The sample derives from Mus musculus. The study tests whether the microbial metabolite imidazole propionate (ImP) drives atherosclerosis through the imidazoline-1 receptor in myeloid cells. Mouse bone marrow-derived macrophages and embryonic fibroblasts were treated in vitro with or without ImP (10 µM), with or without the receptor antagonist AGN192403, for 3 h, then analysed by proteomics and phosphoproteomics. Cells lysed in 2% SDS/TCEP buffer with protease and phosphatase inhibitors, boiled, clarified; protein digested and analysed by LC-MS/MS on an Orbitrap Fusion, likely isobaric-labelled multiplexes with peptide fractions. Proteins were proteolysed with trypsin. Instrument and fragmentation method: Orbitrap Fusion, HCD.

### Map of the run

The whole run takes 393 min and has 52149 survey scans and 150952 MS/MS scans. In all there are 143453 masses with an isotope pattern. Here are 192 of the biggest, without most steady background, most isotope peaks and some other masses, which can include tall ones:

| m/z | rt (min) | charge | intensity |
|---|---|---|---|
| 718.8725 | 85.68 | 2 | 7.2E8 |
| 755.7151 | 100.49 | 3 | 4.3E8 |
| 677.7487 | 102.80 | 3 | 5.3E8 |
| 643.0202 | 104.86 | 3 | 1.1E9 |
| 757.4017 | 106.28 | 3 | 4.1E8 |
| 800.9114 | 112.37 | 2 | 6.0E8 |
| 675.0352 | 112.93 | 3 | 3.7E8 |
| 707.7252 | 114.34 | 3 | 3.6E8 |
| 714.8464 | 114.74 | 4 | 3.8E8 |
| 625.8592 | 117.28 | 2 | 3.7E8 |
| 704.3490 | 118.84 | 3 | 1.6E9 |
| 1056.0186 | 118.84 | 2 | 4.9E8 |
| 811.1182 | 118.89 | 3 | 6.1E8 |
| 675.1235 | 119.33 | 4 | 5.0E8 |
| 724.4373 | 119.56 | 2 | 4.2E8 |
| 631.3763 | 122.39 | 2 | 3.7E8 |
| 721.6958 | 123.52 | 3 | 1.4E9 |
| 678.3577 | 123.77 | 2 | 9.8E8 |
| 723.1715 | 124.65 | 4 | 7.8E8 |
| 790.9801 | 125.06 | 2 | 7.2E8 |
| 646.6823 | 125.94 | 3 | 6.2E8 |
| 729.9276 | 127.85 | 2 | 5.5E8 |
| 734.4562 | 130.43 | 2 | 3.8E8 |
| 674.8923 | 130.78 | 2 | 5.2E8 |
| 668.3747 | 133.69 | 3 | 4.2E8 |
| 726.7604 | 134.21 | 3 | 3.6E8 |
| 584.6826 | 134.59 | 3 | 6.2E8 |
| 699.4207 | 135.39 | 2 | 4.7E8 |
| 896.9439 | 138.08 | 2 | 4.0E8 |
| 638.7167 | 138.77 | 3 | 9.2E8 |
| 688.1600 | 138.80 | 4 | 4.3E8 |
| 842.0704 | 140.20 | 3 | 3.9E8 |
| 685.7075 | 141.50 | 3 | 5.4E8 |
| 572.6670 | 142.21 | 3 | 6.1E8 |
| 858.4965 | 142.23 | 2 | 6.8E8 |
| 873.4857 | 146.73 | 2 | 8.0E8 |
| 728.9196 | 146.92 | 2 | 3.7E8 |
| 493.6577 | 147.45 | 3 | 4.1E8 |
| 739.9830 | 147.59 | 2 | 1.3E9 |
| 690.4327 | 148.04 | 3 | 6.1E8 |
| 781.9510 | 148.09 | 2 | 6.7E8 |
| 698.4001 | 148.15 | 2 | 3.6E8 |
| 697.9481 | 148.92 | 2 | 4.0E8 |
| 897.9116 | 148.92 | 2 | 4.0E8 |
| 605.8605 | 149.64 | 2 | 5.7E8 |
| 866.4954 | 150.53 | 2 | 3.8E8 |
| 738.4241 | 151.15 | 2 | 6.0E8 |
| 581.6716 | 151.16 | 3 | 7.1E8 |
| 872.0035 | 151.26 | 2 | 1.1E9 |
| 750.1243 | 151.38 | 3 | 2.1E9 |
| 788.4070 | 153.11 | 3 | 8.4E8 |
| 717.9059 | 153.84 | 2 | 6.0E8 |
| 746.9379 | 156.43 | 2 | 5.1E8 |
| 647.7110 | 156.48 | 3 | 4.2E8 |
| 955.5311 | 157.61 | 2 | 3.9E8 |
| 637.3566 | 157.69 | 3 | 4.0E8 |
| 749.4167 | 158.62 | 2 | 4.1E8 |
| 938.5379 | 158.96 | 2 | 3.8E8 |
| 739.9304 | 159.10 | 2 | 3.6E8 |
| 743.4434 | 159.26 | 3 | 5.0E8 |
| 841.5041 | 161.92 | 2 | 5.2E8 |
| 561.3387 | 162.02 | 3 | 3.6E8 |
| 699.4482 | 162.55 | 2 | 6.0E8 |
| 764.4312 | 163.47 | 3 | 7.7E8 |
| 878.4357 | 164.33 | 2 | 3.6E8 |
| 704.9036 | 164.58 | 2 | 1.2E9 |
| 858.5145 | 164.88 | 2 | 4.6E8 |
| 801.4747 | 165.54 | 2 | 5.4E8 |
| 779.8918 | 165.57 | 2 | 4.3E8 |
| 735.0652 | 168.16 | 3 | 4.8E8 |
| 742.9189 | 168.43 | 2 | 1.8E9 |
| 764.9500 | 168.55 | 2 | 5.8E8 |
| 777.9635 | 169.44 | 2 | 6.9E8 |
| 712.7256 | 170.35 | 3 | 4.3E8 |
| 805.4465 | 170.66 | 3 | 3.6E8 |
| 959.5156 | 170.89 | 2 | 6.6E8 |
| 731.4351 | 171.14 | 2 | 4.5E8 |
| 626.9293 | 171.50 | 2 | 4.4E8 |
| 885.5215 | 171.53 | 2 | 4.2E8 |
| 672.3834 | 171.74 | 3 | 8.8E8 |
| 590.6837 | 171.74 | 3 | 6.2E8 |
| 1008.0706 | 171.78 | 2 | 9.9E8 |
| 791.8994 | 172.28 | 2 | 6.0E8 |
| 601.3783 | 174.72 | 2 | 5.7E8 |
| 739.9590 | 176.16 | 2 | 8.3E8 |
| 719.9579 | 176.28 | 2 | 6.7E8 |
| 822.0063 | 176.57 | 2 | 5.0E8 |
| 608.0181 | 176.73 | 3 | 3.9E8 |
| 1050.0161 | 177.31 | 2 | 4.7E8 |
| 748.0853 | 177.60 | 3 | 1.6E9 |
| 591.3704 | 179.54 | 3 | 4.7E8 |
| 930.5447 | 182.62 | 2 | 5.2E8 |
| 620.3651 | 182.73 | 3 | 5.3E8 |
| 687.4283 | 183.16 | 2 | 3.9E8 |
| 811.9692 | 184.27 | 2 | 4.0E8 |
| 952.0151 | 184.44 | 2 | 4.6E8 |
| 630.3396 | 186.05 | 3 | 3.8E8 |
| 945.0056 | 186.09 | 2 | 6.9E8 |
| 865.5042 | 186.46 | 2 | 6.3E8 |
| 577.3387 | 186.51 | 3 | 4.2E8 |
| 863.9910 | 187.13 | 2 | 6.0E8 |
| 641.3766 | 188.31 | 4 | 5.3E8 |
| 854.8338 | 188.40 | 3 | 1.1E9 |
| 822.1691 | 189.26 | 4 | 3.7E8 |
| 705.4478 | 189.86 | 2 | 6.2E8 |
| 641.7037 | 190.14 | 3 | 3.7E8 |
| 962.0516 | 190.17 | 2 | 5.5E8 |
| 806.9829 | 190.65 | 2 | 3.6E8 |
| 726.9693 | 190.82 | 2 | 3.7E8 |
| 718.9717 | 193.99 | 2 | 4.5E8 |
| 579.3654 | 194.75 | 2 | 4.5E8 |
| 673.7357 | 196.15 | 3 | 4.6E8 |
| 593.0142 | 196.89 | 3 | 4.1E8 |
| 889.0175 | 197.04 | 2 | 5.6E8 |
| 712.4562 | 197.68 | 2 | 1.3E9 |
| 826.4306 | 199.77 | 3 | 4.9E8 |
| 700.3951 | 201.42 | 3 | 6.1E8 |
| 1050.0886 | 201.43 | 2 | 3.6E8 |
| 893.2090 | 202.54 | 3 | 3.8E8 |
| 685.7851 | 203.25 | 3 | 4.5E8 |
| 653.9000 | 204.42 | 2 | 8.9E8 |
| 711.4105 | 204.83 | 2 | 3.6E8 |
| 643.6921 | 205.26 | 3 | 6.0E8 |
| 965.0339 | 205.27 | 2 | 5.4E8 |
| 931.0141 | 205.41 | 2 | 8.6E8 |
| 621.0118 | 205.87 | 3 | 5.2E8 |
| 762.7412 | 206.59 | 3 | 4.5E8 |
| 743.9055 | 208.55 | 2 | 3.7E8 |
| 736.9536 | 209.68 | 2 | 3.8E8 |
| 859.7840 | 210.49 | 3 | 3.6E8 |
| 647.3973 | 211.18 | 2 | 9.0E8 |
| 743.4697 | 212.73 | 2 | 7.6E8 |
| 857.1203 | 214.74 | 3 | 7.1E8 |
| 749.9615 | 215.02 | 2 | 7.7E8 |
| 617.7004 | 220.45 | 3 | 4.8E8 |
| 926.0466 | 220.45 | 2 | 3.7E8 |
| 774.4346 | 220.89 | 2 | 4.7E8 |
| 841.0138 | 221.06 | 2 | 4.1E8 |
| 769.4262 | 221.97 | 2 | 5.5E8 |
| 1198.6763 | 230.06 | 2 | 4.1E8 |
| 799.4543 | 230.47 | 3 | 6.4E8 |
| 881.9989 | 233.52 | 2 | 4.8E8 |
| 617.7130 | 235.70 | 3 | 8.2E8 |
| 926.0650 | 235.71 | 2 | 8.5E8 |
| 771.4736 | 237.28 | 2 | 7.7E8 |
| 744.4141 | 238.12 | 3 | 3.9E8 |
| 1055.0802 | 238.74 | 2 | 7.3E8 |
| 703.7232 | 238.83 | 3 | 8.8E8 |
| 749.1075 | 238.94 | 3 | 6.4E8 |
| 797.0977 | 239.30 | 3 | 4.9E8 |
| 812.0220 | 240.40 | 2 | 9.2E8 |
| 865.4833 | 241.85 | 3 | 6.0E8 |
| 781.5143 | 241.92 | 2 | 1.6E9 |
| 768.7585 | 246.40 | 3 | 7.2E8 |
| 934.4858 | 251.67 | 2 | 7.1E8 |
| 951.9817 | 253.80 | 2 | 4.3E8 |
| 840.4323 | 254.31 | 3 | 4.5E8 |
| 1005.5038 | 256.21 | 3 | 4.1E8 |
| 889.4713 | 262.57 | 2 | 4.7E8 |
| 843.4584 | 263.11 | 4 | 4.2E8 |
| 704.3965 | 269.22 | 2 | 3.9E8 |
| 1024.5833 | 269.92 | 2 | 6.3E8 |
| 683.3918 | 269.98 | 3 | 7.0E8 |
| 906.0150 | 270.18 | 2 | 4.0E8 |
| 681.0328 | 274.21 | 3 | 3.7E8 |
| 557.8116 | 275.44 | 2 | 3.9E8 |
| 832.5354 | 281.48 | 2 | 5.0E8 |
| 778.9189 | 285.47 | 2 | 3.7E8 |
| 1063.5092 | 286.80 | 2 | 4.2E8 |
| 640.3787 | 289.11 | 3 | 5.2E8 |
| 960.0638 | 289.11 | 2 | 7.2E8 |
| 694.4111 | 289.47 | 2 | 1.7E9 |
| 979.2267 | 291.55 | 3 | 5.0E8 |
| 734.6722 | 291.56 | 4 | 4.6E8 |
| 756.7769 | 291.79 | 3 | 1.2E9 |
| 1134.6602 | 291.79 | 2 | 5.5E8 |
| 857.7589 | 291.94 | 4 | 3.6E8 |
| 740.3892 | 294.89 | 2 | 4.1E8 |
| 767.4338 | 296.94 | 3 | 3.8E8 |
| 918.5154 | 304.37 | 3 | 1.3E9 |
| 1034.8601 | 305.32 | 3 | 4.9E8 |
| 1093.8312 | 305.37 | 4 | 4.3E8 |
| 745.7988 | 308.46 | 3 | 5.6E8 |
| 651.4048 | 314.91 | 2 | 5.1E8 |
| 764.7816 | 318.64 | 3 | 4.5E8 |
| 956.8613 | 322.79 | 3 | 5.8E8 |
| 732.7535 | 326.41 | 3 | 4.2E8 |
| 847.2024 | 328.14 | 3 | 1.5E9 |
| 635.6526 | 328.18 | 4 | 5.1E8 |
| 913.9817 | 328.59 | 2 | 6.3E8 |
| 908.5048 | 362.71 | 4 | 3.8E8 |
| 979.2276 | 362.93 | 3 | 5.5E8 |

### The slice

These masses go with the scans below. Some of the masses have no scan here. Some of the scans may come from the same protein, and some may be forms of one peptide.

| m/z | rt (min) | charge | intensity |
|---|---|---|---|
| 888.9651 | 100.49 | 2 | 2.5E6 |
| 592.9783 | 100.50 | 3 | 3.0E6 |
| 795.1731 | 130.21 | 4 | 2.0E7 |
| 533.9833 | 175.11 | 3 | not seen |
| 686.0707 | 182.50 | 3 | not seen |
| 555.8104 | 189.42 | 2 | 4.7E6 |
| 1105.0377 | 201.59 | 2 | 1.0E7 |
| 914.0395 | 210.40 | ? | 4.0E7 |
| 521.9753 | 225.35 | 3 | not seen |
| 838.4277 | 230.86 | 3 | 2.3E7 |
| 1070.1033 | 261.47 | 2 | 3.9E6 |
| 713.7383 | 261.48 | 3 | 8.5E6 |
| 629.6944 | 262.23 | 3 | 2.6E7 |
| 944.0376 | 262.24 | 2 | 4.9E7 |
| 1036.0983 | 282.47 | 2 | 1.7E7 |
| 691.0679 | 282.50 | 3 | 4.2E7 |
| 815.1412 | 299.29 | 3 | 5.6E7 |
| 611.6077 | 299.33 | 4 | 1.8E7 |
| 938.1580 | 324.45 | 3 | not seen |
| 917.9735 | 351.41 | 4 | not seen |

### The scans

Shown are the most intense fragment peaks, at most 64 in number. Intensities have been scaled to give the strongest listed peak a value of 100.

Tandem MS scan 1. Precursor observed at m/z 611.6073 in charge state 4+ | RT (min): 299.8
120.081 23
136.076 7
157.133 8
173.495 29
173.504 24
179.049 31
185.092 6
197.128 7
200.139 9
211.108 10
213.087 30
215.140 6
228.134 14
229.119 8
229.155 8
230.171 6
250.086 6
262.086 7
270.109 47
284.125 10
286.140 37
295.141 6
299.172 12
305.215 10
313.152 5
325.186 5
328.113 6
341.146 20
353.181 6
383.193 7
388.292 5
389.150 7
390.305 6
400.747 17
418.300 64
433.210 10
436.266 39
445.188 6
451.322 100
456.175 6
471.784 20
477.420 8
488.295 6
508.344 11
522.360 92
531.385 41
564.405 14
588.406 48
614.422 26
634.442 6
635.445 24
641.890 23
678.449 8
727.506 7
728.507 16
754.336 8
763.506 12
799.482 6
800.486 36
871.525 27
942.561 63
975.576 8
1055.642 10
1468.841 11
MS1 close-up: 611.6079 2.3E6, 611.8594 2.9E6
Peaks accounted for: 451.322 = y1 | 522.360 = y2 | 635.445 = y3 | 763.506 = y5 | 975.576 = y7 | 488.295 = y7++ | 418.300 = b1 | 531.385 = b2 | 588.406 = b3 | 800.486 = b5 | 871.525 = b6 | 942.561 = b7 | 1055.642 = b8 | 1468.841 = b12 | 390.305 = a1 | 185.092 = PD-CO internal | 200.139 = IN-CO internal | 213.087 = PD internal | 228.134 = IN internal | 270.109 = GPD internal | 284.125 = PDA internal | 299.172 = AIN internal | 328.113 = DPD internal | 341.146 = GPDA internal | 383.193 = LGPD internal | 305.215 = whole tag
Candidates, best first:
1. (tmtpro)-LLGPDAAINLADPDGALAK(tmtpro) (prob. 99%)
Protein: Dynactin subunit 2 (Dctn2, Q99KJ8)

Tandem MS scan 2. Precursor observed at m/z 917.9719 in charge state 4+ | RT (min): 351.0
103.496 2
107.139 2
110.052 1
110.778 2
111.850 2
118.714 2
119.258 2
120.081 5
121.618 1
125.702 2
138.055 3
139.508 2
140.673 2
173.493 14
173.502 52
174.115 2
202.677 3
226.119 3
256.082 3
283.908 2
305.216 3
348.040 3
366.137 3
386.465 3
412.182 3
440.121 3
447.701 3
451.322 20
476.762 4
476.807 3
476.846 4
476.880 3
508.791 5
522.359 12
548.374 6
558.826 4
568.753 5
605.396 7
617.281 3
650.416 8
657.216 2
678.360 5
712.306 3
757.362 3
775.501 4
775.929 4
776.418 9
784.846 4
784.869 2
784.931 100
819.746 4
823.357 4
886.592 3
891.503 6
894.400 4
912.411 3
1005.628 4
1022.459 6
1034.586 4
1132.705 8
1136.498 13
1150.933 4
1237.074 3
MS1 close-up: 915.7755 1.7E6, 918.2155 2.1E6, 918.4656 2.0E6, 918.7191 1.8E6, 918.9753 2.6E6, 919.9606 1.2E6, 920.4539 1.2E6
Peaks accounted for: 451.322 = y1 | 522.359 = y2 | 650.416 = y3 | 1005.628 = y6 | 823.357 = b4 | 894.400 = b5 | 1022.459 = b6 | 1136.498 = b7 | 305.216 = whole tag
Candidates, best first:
1. (tmtpro)-C(cam)DQDAQNPLSAGLQGAC(cam)LMETVELLQAK(tmtpro) (prob. 90%)
Protein: Dynactin subunit 2 (Dctn2, Q99KJ8)

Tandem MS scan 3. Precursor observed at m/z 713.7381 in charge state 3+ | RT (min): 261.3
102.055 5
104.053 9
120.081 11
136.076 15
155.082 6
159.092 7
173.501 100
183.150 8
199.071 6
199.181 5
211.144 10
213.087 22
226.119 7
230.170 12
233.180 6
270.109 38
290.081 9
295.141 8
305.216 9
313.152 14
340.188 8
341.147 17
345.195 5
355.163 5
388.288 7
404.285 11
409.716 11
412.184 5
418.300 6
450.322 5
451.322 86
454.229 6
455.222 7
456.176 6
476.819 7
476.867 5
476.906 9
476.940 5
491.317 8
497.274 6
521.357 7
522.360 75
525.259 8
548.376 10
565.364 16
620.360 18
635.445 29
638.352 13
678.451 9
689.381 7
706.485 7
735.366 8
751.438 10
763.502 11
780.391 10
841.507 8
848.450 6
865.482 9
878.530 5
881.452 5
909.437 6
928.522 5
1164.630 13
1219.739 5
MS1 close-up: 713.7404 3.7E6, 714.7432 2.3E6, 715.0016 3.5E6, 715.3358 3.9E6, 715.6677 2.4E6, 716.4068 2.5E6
Relative to scan 1, the neutral mass is about 304.21 Da lighter. The peaks in common include that scan's y1, y2, y3 and y5. Shifted by that mass: that scan's b7 to 638.352, b8 to 751.438, b12 to 1164.630.
Peaks accounted for: 451.322 = y1 | 522.360 = y2 | 635.445 = y3 | 706.485 = y4 | 763.502 = y5 | 878.530 = y6 | 638.352 = b7 | 751.438 = b8 | 865.482 = b9 | 1164.630 = b12 | 848.450 = b9-NH3 | 199.181 = a2 | 270.109 = GPD internal | 341.147 = GPDA internal | 355.163 = PDAA internal | 454.229 = PDGAL internal | 305.216 = whole tag
Candidates, best first:
1. LLGPDAAINLADPDGALAK(tmtpro) (prob. 99%)
Protein: Dynactin subunit 2 (Dctn2, Q99KJ8)

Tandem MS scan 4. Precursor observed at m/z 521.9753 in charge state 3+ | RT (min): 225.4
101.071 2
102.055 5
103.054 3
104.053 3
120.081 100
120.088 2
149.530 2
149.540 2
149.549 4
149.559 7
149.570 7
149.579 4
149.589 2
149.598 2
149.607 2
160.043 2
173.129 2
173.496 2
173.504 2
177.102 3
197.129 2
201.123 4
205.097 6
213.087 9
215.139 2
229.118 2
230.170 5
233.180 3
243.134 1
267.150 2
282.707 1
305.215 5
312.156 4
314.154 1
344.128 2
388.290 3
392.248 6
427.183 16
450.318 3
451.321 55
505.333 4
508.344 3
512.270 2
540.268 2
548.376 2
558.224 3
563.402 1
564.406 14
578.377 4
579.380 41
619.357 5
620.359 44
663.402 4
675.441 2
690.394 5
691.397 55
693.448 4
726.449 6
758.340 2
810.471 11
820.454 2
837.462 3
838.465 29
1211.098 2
Peaks accounted for: 451.321 = y1 | 579.380 = y3 | 726.449 = y4 | 392.248 = b1 | 505.333 = b2 | 620.359 = b3 | 691.397 = b4 | 838.465 = b5 | 820.454 = b5-H2O | 663.402 = a4 | 810.471 = a5 | 177.102 = FG-CO internal | 201.123 = ID-CO internal | 205.097 = FG internal | 229.118 = ID internal | 120.081 = imm F | 305.215 = whole tag
Candidates, best first:
1. (tmtpro)-SIDAFFGAK(tmtpro) (prob. 99%)
Protein: Ribonuclease H2 subunit B (Rnaseh2b, Q80ZV0)

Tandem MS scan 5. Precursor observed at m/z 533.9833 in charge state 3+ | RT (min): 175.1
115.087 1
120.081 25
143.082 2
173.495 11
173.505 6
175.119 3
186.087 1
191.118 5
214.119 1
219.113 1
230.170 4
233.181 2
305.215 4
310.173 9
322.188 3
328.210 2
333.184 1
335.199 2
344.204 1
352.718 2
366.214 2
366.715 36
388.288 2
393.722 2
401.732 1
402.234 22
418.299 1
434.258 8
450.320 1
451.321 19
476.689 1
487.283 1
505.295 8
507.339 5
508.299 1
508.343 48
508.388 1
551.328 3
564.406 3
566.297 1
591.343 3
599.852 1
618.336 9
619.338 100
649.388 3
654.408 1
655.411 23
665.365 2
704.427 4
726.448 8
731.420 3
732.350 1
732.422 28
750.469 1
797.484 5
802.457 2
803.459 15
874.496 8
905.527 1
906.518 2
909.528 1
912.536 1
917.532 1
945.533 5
Peaks accounted for: 451.321 = y1 | 508.343 = y2 | 655.411 = y3 | 328.210 = y3++ | 726.448 = y4 | 797.484 = y5 | 434.258 = b1 | 505.295 = b2 | 619.338 = b3 | 732.422 = b4 | 803.459 = b5 | 874.496 = b6 | 945.533 = b7 | 487.283 = b2-H2O | 591.343 = a3 | 704.427 = a4 | 115.087 = AA-CO internal | 143.082 = AA internal | 186.087 = AN internal | 191.118 = AF-CO internal | 214.119 = AAA internal | 219.113 = AF internal | 120.081 = imm F | 305.215 = whole tag
Candidates, best first:
1. (tmtpro)-EANLAAAFGK(tmtpro) (prob. 99%)
Protein: Dihydrolipoyl dehydrogenase, mitochondrial (Dld, O08749)

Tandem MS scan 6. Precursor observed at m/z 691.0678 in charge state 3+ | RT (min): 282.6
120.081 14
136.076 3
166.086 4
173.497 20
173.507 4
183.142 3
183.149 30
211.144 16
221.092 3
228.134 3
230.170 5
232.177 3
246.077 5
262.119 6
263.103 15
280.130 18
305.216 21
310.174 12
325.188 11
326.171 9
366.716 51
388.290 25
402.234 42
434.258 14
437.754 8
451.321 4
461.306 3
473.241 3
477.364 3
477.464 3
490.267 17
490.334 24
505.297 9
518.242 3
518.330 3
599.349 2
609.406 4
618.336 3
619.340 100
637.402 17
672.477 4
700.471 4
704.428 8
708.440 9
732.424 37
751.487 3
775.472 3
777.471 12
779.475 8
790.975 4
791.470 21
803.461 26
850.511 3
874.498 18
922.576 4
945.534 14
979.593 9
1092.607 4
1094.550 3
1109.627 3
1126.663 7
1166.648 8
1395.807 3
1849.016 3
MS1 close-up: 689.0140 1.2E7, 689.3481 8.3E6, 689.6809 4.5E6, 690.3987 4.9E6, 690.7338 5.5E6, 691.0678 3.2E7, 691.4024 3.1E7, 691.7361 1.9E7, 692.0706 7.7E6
Relative to scan 5, this peptide measures about 471.25 Da heavier. The peaks in common include that scan's b1, b2, b3, b4, b5, b6 and b7. Moved by the same mass: scan 5's y1 to 922.576 (y5 here), y2 to 979.593 (y6 here), y3 to 1126.663 (y7 here).
Peaks accounted for: 166.086 = y1 | 280.130 = y2 | 490.267 = y4 | 922.576 = y5 | 979.593 = y6 | 1126.663 = y7 | 599.349 = y8++ | 434.258 = b1 | 505.297 = b2 | 619.340 = b3 | 732.424 = b4 | 803.461 = b5 | 874.498 = b6 | 945.534 = b7 | 1092.607 = b8 | 791.470 = b10++ | 262.119 = y2-H2O | 263.103 = y2-NH3 | 473.241 = y4-NH3 | 1109.627 = y7-NH3 | 704.428 = a4 | 183.149 = PI-CO internal | 211.144 = PI internal | 228.134 = NL internal | 325.188 = PIN internal | 490.334 = GK(tmtpro) internal | 637.402 = FGK(tmtpro) internal | 700.471 = GK(tmtpro)PI internal | 708.440 = AFGK(tmtpro) internal | 120.081 = imm F | 305.216 = whole tag
Candidates, best first:
1. (tmtpro)-EANLAAAFGK(tmtpro)PINF (prob. 99%)
Protein: Dihydrolipoyl dehydrogenase, mitochondrial (Dld, O08749)

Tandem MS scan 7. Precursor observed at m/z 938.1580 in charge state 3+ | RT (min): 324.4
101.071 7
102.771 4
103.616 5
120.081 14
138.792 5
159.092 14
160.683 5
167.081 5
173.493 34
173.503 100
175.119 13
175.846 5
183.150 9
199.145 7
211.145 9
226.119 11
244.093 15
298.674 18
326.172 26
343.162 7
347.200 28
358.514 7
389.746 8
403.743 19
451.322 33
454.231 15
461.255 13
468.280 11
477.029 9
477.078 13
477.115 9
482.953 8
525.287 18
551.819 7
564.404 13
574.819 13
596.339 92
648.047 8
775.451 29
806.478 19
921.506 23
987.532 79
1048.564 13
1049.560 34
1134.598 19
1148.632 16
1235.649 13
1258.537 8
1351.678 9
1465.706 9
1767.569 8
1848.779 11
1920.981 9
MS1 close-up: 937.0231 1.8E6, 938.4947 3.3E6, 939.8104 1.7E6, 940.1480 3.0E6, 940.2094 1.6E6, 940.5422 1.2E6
Peaks accounted for: 175.119 = y1 | 775.451 = y6 | 987.532 = y8 | 1134.598 = y9 | 1235.649 = y10 | 1465.706 = y12 | 468.280 = b1 | 596.339 = b2 | 806.478 = b4 | 921.506 = b5 | 1049.560 = b6 | 1148.632 = b7 | 326.172 = PLD internal | 343.162 = DQV internal | 454.231 = QPLD internal | 101.071 = imm Q | 120.081 = imm F
Candidates, best first:
1. (tmtpro)-YQPLDQVVVDDTFPDC(cam)TLLLR isolated at M+1 (prob. 99%)
Protein: Ribonuclease H2 subunit B (Rnaseh2b, Q80ZV0)

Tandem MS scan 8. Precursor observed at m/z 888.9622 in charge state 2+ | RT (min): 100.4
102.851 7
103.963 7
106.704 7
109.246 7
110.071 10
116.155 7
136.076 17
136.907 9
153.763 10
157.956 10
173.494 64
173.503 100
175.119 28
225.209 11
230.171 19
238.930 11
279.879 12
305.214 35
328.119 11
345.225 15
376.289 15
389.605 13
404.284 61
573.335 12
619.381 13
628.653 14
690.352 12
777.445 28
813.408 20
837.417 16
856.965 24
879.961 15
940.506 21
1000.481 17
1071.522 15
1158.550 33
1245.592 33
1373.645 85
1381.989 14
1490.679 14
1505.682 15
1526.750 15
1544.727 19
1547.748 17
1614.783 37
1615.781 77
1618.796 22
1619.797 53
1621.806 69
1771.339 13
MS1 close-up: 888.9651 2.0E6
Peaks accounted for: 175.119 = y1 | 690.352 = y7 | 837.417 = y8 | 1000.481 = y9 | 1071.522 = y10 | 1158.550 = y11 | 1245.592 = y12 | 1373.645 = y13 | 404.284 = b1 | 619.381 = b3 | 777.445 = b5 | 940.506 = b6 | 376.289 = a1 | 879.961 = precursor-H2O++ | 136.076 = imm Y | 305.214 = whole tag
Candidates, best first:
1. (tmtpro)-VQSSAYFSGGQVSR (prob. 99%)
Protein: Ribonuclease H2 subunit B (Rnaseh2b, Q80ZV0)

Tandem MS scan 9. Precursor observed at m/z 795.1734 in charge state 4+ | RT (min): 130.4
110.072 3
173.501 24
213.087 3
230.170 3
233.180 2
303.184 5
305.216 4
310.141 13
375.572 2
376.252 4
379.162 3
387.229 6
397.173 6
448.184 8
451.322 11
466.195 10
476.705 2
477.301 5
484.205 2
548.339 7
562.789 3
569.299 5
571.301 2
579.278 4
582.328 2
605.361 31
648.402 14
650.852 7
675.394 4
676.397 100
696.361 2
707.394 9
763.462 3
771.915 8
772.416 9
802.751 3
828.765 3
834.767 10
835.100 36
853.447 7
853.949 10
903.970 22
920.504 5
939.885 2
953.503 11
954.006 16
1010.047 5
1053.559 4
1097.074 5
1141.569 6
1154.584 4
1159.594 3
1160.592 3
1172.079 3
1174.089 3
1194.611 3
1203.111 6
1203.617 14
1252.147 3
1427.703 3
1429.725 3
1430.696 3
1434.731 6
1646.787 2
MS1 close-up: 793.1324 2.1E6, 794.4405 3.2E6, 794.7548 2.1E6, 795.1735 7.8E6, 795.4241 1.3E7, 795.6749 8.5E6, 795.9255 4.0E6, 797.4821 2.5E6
Peaks accounted for: 451.322 = y1 | 920.504 = y5 | 650.852 = y8++ | 707.394 = y9++ | 771.915 = y10++ | 853.447 = y11++ | 569.299 = y11+++ | 903.970 = y12++ | 953.503 = y13++ | 1010.047 = y14++ | 1053.559 = y15++ | 1097.074 = y16++ | 1154.584 = y17++ | 1203.111 = y18++ | 834.767 = y19+++ | 376.252 = b1 | 477.301 = b2 | 548.339 = b3 | 605.361 = b4 | 676.397 = b5 | 1159.594 = b10 | 828.765 = b21+++ | 1194.611 = y18-NH3++ | 648.402 = a5 | 213.087 = PD internal | 310.141 = PPD internal | 397.173 = PPDS internal | 484.205 = PPDSS internal | 110.072 = imm H | 305.216 = whole tag | 772.416 = y10++ 13C | 853.949 = y11++ 13C | 954.006 = y13++ 13C | 1160.592 = b10 13C | 1203.617 = y18++ 13C
Candidates, best first:
1. (tmtpro)-ATAGAPPDSSLVTYELHSRPEQDK(tmtpro) (prob. 99%)
Protein: Dynactin subunit 2 (Dctn2, Q99KJ8)

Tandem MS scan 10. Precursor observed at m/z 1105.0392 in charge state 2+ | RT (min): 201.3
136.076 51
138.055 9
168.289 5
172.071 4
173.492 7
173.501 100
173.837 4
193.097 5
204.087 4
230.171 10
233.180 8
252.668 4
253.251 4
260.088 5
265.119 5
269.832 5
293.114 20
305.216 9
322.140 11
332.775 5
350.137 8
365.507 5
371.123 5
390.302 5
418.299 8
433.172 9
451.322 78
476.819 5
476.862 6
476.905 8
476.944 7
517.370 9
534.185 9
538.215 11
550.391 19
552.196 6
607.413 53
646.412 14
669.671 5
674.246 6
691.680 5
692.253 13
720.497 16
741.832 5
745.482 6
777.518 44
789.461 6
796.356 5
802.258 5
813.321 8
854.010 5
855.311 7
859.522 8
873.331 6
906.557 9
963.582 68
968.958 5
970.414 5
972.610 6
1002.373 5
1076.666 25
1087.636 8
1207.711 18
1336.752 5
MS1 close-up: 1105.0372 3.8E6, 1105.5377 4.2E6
Peaks accounted for: 451.322 = y1 | 550.391 = y2 | 607.413 = y3 | 720.497 = y4 | 777.518 = y5 | 906.557 = y6 | 963.582 = y7 | 1076.666 = y8 | 1207.711 = y9 | 1336.752 = y10 | 322.140 = b3 | 538.215 = b5 | 873.331 = b8 | 1002.373 = b9 | 433.172 = b4-H2O | 692.253 = b7-H2O | 855.311 = b8-H2O | 260.088 = SGD internal | 265.119 = YE-CO internal | 293.114 = YE internal | 350.137 = GYE internal | 136.076 = imm Y | 305.216 = whole tag
Candidates, best first:
1. TGYESGDYEMLGEGLGVK(tmtpro) (prob. 99%)
Protein: Dynactin subunit 2 (Dctn2, Q99KJ8)

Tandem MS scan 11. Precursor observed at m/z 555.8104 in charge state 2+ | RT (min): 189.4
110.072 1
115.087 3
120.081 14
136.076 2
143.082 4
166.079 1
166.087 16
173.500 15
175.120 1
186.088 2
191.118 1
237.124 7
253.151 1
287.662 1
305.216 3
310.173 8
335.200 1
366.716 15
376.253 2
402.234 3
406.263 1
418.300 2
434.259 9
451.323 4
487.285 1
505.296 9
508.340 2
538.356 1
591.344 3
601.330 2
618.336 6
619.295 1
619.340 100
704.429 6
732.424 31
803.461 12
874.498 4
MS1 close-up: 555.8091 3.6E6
Against scan 5, this peptide measures about 489.32 Da lighter. Shared peaks include that scan's b1, b2, b3, b4, b5 and b6. Moved by the same mass: scan 5's y3 to 166.087 (y1 here), y4 to 237.124 (y2 here).
Peaks accounted for: 166.087 = y1 | 237.124 = y2 | 434.259 = b1 | 505.296 = b2 | 619.340 = b3 | 732.424 = b4 | 803.461 = b5 | 874.498 = b6 | 487.285 = b2-H2O | 601.330 = b3-H2O | 406.263 = a1 | 591.344 = a3 | 704.429 = a4 | 115.087 = AA-CO internal | 143.082 = AA internal | 186.088 = AN internal | 120.081 = imm F | 305.216 = whole tag
Candidates, best first:
1. (tmtpro)-EANLAAAF (prob. 99%)
Protein: Dihydrolipoyl dehydrogenase, mitochondrial (Dld, O08749)

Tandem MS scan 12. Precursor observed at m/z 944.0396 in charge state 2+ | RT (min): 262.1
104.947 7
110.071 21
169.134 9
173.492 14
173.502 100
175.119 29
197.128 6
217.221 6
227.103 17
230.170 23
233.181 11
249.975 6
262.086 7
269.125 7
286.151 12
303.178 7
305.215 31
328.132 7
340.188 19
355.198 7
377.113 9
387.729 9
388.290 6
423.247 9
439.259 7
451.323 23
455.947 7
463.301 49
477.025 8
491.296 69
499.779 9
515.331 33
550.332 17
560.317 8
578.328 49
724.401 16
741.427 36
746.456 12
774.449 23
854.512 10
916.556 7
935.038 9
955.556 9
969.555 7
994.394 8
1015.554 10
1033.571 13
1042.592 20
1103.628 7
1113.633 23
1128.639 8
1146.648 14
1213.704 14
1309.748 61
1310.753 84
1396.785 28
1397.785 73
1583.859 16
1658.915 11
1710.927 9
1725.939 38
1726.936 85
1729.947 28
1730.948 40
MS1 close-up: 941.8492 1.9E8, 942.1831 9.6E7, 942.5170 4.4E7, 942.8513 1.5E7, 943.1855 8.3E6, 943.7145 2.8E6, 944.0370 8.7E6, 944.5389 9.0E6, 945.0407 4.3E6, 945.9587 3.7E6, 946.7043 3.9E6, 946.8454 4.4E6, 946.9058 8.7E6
Peaks accounted for: 175.119 = y1 | 303.178 = y2 | 515.331 = y4 | 741.427 = y6 | 854.512 = y7 | 955.556 = y8 | 1042.592 = y9 | 1113.633 = y10 | 1309.748 = y12 | 1396.785 = y13 | 491.296 = b1 | 578.328 = b2 | 774.449 = b4 | 1033.571 = b7 | 1146.648 = b8 | 286.151 = y2-NH3 | 724.401 = y6-NH3 | 560.317 = b2-H2O | 1015.554 = b7-H2O | 1128.639 = b8-H2O | 463.301 = a1 | 550.332 = a2 | 746.456 = a4 | 935.038 = precursor-H2O++ | 169.134 = PV-CO internal | 197.128 = PV internal | 227.103 = PE internal | 340.188 = LPE internal | 355.198 = SPVA internal | 439.259 = PELV internal | 305.215 = whole tag | 1310.753 = y12 13C
Candidates, best first:
1. (tmtpro)-WSPVASTLPELVQR (prob. 99%)
Protein: Dynactin subunit 2 (Dctn2, Q99KJ8)

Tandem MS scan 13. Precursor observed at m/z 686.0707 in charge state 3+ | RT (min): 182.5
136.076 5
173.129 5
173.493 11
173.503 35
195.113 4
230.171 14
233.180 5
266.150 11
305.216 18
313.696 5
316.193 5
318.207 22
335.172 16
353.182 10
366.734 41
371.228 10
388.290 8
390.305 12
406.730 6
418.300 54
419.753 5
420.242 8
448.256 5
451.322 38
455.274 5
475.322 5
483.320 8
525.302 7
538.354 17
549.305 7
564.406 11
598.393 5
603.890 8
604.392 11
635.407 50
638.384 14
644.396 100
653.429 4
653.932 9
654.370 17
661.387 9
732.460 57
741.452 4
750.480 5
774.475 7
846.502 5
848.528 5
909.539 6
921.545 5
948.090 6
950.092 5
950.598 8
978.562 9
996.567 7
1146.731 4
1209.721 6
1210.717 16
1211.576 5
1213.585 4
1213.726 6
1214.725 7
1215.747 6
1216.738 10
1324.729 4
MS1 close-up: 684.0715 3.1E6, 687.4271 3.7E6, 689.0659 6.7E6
Peaks accounted for: 451.322 = y1 | 538.354 = y2 | 635.407 = y3 | 318.207 = y3++ | 732.460 = y4 | 366.734 = y4++ | 846.502 = y5 | 418.300 = b1 | 644.396 = b3 | 741.452 = b4 | 909.539 = b6 | 996.567 = b7 | 978.562 = b7-H2O | 390.305 = a1 | 195.113 = PP internal | 266.150 = PPA internal | 353.182 = PPAS internal | 305.216 = whole tag
Candidates, best first:
1. (tmtpro)-LPEPPASLTNPPSK(tmtpro) (prob. 99%)
Protein: Ribonuclease H2 subunit B (Rnaseh2b, Q80ZV0)

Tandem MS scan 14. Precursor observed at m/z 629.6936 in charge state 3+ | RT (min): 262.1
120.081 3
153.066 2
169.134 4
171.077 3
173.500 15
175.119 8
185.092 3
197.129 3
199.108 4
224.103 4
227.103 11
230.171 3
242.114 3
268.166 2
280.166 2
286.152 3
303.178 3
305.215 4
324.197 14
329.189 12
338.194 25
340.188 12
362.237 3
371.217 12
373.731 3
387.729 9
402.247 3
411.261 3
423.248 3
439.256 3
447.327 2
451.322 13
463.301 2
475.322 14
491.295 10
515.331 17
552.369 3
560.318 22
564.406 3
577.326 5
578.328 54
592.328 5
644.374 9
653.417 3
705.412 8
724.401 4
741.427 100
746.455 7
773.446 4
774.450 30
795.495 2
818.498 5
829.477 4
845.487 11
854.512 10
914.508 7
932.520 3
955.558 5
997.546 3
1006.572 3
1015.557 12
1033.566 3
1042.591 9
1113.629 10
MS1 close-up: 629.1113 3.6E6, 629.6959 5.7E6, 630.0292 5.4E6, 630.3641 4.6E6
Same neutral mass as scan 12, in a different charge state and at about the same time. Recurring here: that scan's y1, y2, y4, y6, y7, y8, y9 and y10.
Peaks accounted for: 175.119 = y1 | 303.178 = y2 | 402.247 = y3 | 515.331 = y4 | 644.374 = y5 | 741.427 = y6 | 371.217 = y6++ | 854.512 = y7 | 955.558 = y8 | 1042.591 = y9 | 1113.629 = y10 | 491.295 = b1 | 578.328 = b2 | 774.450 = b4 | 845.487 = b5 | 932.520 = b6 | 1033.566 = b7 | 286.152 = y2-NH3 | 724.401 = y6-NH3 | 560.318 = b2-H2O | 914.508 = b6-H2O | 1015.557 = b7-H2O | 463.301 = a1 | 746.455 = a4 | 169.134 = PV-CO internal | 185.092 = SP internal | 197.129 = PV internal | 199.108 = PE-CO internal | 227.103 = PE internal | 268.166 = PVA internal | 340.188 = LPE internal | 439.256 = PELV internal | 305.215 = whole tag
Candidates, best first:
1. (tmtpro)-WSPVASTLPELVQR (prob. 99%)
Protein: Dynactin subunit 2 (Dctn2, Q99KJ8)

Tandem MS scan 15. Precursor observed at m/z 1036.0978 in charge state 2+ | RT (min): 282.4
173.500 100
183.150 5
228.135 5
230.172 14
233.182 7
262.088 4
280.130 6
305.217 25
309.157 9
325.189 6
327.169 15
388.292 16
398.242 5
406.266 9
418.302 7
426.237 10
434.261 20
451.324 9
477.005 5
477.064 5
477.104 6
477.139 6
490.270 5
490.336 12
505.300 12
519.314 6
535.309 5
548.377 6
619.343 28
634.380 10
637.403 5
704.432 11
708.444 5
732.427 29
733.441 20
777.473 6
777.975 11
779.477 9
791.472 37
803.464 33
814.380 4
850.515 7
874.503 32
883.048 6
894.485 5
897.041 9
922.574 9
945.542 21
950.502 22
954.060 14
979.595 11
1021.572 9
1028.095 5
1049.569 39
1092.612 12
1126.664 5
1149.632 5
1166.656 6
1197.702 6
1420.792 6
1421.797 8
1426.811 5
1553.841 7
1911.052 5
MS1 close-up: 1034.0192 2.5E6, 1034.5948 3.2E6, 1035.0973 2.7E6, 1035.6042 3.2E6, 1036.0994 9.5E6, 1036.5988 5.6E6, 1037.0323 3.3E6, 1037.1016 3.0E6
Same neutral mass as scan 6, in a different charge state and at about the same time. Recurring here: that scan's b7, b8, b10++, y2, y4, y5, y6 and y7.
Peaks accounted for: 280.130 = y2 | 490.270 = y4 | 922.574 = y5 | 979.595 = y6 | 1126.664 = y7 | 1197.702 = y8 | 434.261 = b1 | 505.300 = b2 | 619.343 = b3 | 732.427 = b4 | 803.464 = b5 | 874.503 = b6 | 945.542 = b7 | 1092.612 = b8 | 1149.632 = b9 | 791.472 = b10++ | 406.266 = a1 | 704.432 = a4 | 325.189 = PIN internal | 637.403 = FGK(tmtpro) internal | 708.444 = AFGK(tmtpro) internal | 305.217 = whole tag
Candidates, best first:
1. (tmtpro)-EANLAAAFGK(tmtpro)PINF (prob. 99%)
Protein: Dihydrolipoyl dehydrogenase, mitochondrial (Dld, O08749)

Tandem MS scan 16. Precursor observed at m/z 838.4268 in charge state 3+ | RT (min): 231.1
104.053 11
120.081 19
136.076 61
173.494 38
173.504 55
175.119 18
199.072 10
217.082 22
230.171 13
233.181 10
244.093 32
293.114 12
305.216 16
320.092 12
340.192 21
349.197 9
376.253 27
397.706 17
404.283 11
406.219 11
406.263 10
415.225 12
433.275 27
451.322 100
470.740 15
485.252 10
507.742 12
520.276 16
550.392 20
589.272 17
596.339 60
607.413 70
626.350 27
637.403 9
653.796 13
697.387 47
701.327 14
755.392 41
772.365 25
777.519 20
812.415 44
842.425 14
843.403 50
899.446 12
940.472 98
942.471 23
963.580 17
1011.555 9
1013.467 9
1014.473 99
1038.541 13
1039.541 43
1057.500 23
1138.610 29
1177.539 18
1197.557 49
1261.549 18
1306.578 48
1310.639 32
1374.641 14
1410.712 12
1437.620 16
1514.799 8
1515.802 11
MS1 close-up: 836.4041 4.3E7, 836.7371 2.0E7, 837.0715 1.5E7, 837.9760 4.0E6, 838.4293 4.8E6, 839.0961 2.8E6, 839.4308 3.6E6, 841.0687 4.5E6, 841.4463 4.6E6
Relative to scan 10, the neutral mass is about 304.19 Da heavier. Shared peaks include scan 10's y1, y2, y3, y5 and y7. Shifted by that mass: scan 10's b3 to 626.350, b5 to 842.425, b8 to 1177.539, b9 to 1306.578.
Peaks accounted for: 451.322 = y1 | 550.392 = y2 | 607.413 = y3 | 777.519 = y5 | 963.580 = y7 | 406.263 = b1 | 626.350 = b3 | 755.392 = b4 | 842.425 = b5 | 899.446 = b6 | 1014.473 = b7 | 1177.539 = b8 | 1306.578 = b9 | 1437.620 = b10 | 244.093 = GEG internal | 104.053 = imm M | 136.076 = imm Y | 305.216 = whole tag
Candidates, best first:
1. (tmtpro)-TGYESGDYEMLGEGLGVK(tmtpro) (prob. 99%)
Protein: Dynactin subunit 2 (Dctn2, Q99KJ8)
Further peaks fit a co-eluting peptide: (tmtpro)-AGYTDQVVIGM(ox)DVAASEFYR, charge 3, m/z 838.08; its peaks: 175.119 = y1 | 433.275 = b2 | 485.252 = y3 | 596.339 = b3 | 697.387 = b4 | 701.327 = y5 | 772.365 = y6 | 812.415 = b5 | 843.403 = y7 | 940.472 = b6 | 942.471 = y8 | 1039.541 = b7 | 1057.500 = y9 | 1138.610 = b8 | 1261.549 = y11 | 1374.641 = y12

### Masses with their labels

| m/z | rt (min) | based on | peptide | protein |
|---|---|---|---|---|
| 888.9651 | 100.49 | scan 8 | (tmtpro)-VQSSAYFSGGQVSR | Rnaseh2b |
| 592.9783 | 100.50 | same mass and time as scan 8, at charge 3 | (tmtpro)-VQSSAYFSGGQVSR | Rnaseh2b |
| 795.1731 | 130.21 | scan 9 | (tmtpro)-ATAGAPPDSSLVTYELHSRPEQDK(tmtpro) | Dctn2 |
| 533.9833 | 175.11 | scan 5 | (tmtpro)-EANLAAAFGK(tmtpro) | Dld |
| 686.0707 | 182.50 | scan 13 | (tmtpro)-LPEPPASLTNPPSK(tmtpro) | Rnaseh2b |
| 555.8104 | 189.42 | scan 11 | (tmtpro)-EANLAAAF | Dld |
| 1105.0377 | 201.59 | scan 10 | TGYESGDYEMLGEGLGVK(tmtpro) | Dctn2 |
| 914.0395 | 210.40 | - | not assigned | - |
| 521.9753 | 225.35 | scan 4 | (tmtpro)-SIDAFFGAK(tmtpro) | Rnaseh2b |
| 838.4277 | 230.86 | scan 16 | (tmtpro)-TGYESGDYEMLGEGLGVK(tmtpro) | Dctn2 |
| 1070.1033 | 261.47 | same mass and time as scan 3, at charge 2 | LLGPDAAINLADPDGALAK(tmtpro) | Dctn2 |
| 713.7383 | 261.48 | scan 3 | LLGPDAAINLADPDGALAK(tmtpro) | Dctn2 |
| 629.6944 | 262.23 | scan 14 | (tmtpro)-WSPVASTLPELVQR | Dctn2 |
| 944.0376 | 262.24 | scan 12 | (tmtpro)-WSPVASTLPELVQR | Dctn2 |
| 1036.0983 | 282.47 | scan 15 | (tmtpro)-EANLAAAFGK(tmtpro)PINF | Dld |
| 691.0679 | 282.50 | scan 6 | (tmtpro)-EANLAAAFGK(tmtpro)PINF | Dld |
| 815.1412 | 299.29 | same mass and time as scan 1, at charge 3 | (tmtpro)-LLGPDAAINLADPDGALAK(tmtpro) | Dctn2 |
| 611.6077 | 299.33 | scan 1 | (tmtpro)-LLGPDAAINLADPDGALAK(tmtpro) | Dctn2 |
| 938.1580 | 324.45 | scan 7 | (tmtpro)-YQPLDQVVVDDTFPDC(cam)TLLLR isolated at M+1 | Rnaseh2b |
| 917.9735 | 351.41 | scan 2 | (tmtpro)-C(cam)DQDAQNPLSAGLQGAC(cam)LMETVELLQAK(tmtpro) | Dctn2 |

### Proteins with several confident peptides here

- Scans 1, 2, 3, 9, 10, 12, 14 and 16: 5 peptides of Dynactin subunit 2 (Dctn2, Q99KJ8). These scans cover residues 79-96, 157-175, 195-218, 241-268 and 320-333 of its 402 residues.
- Scans 4, 7, 8 and 13: 4 peptides of Ribonuclease H2 subunit B (Rnaseh2b, Q80ZV0). These scans cover residues 110-130, 186-199, 231-244 and 293-301 of its 308 residues.
- Scans 5, 6, 11 and 15: 3 peptides of Dihydrolipoyl dehydrogenase, mitochondrial (Dld, O08749). These scans cover residues 496-509 of its 509 residues.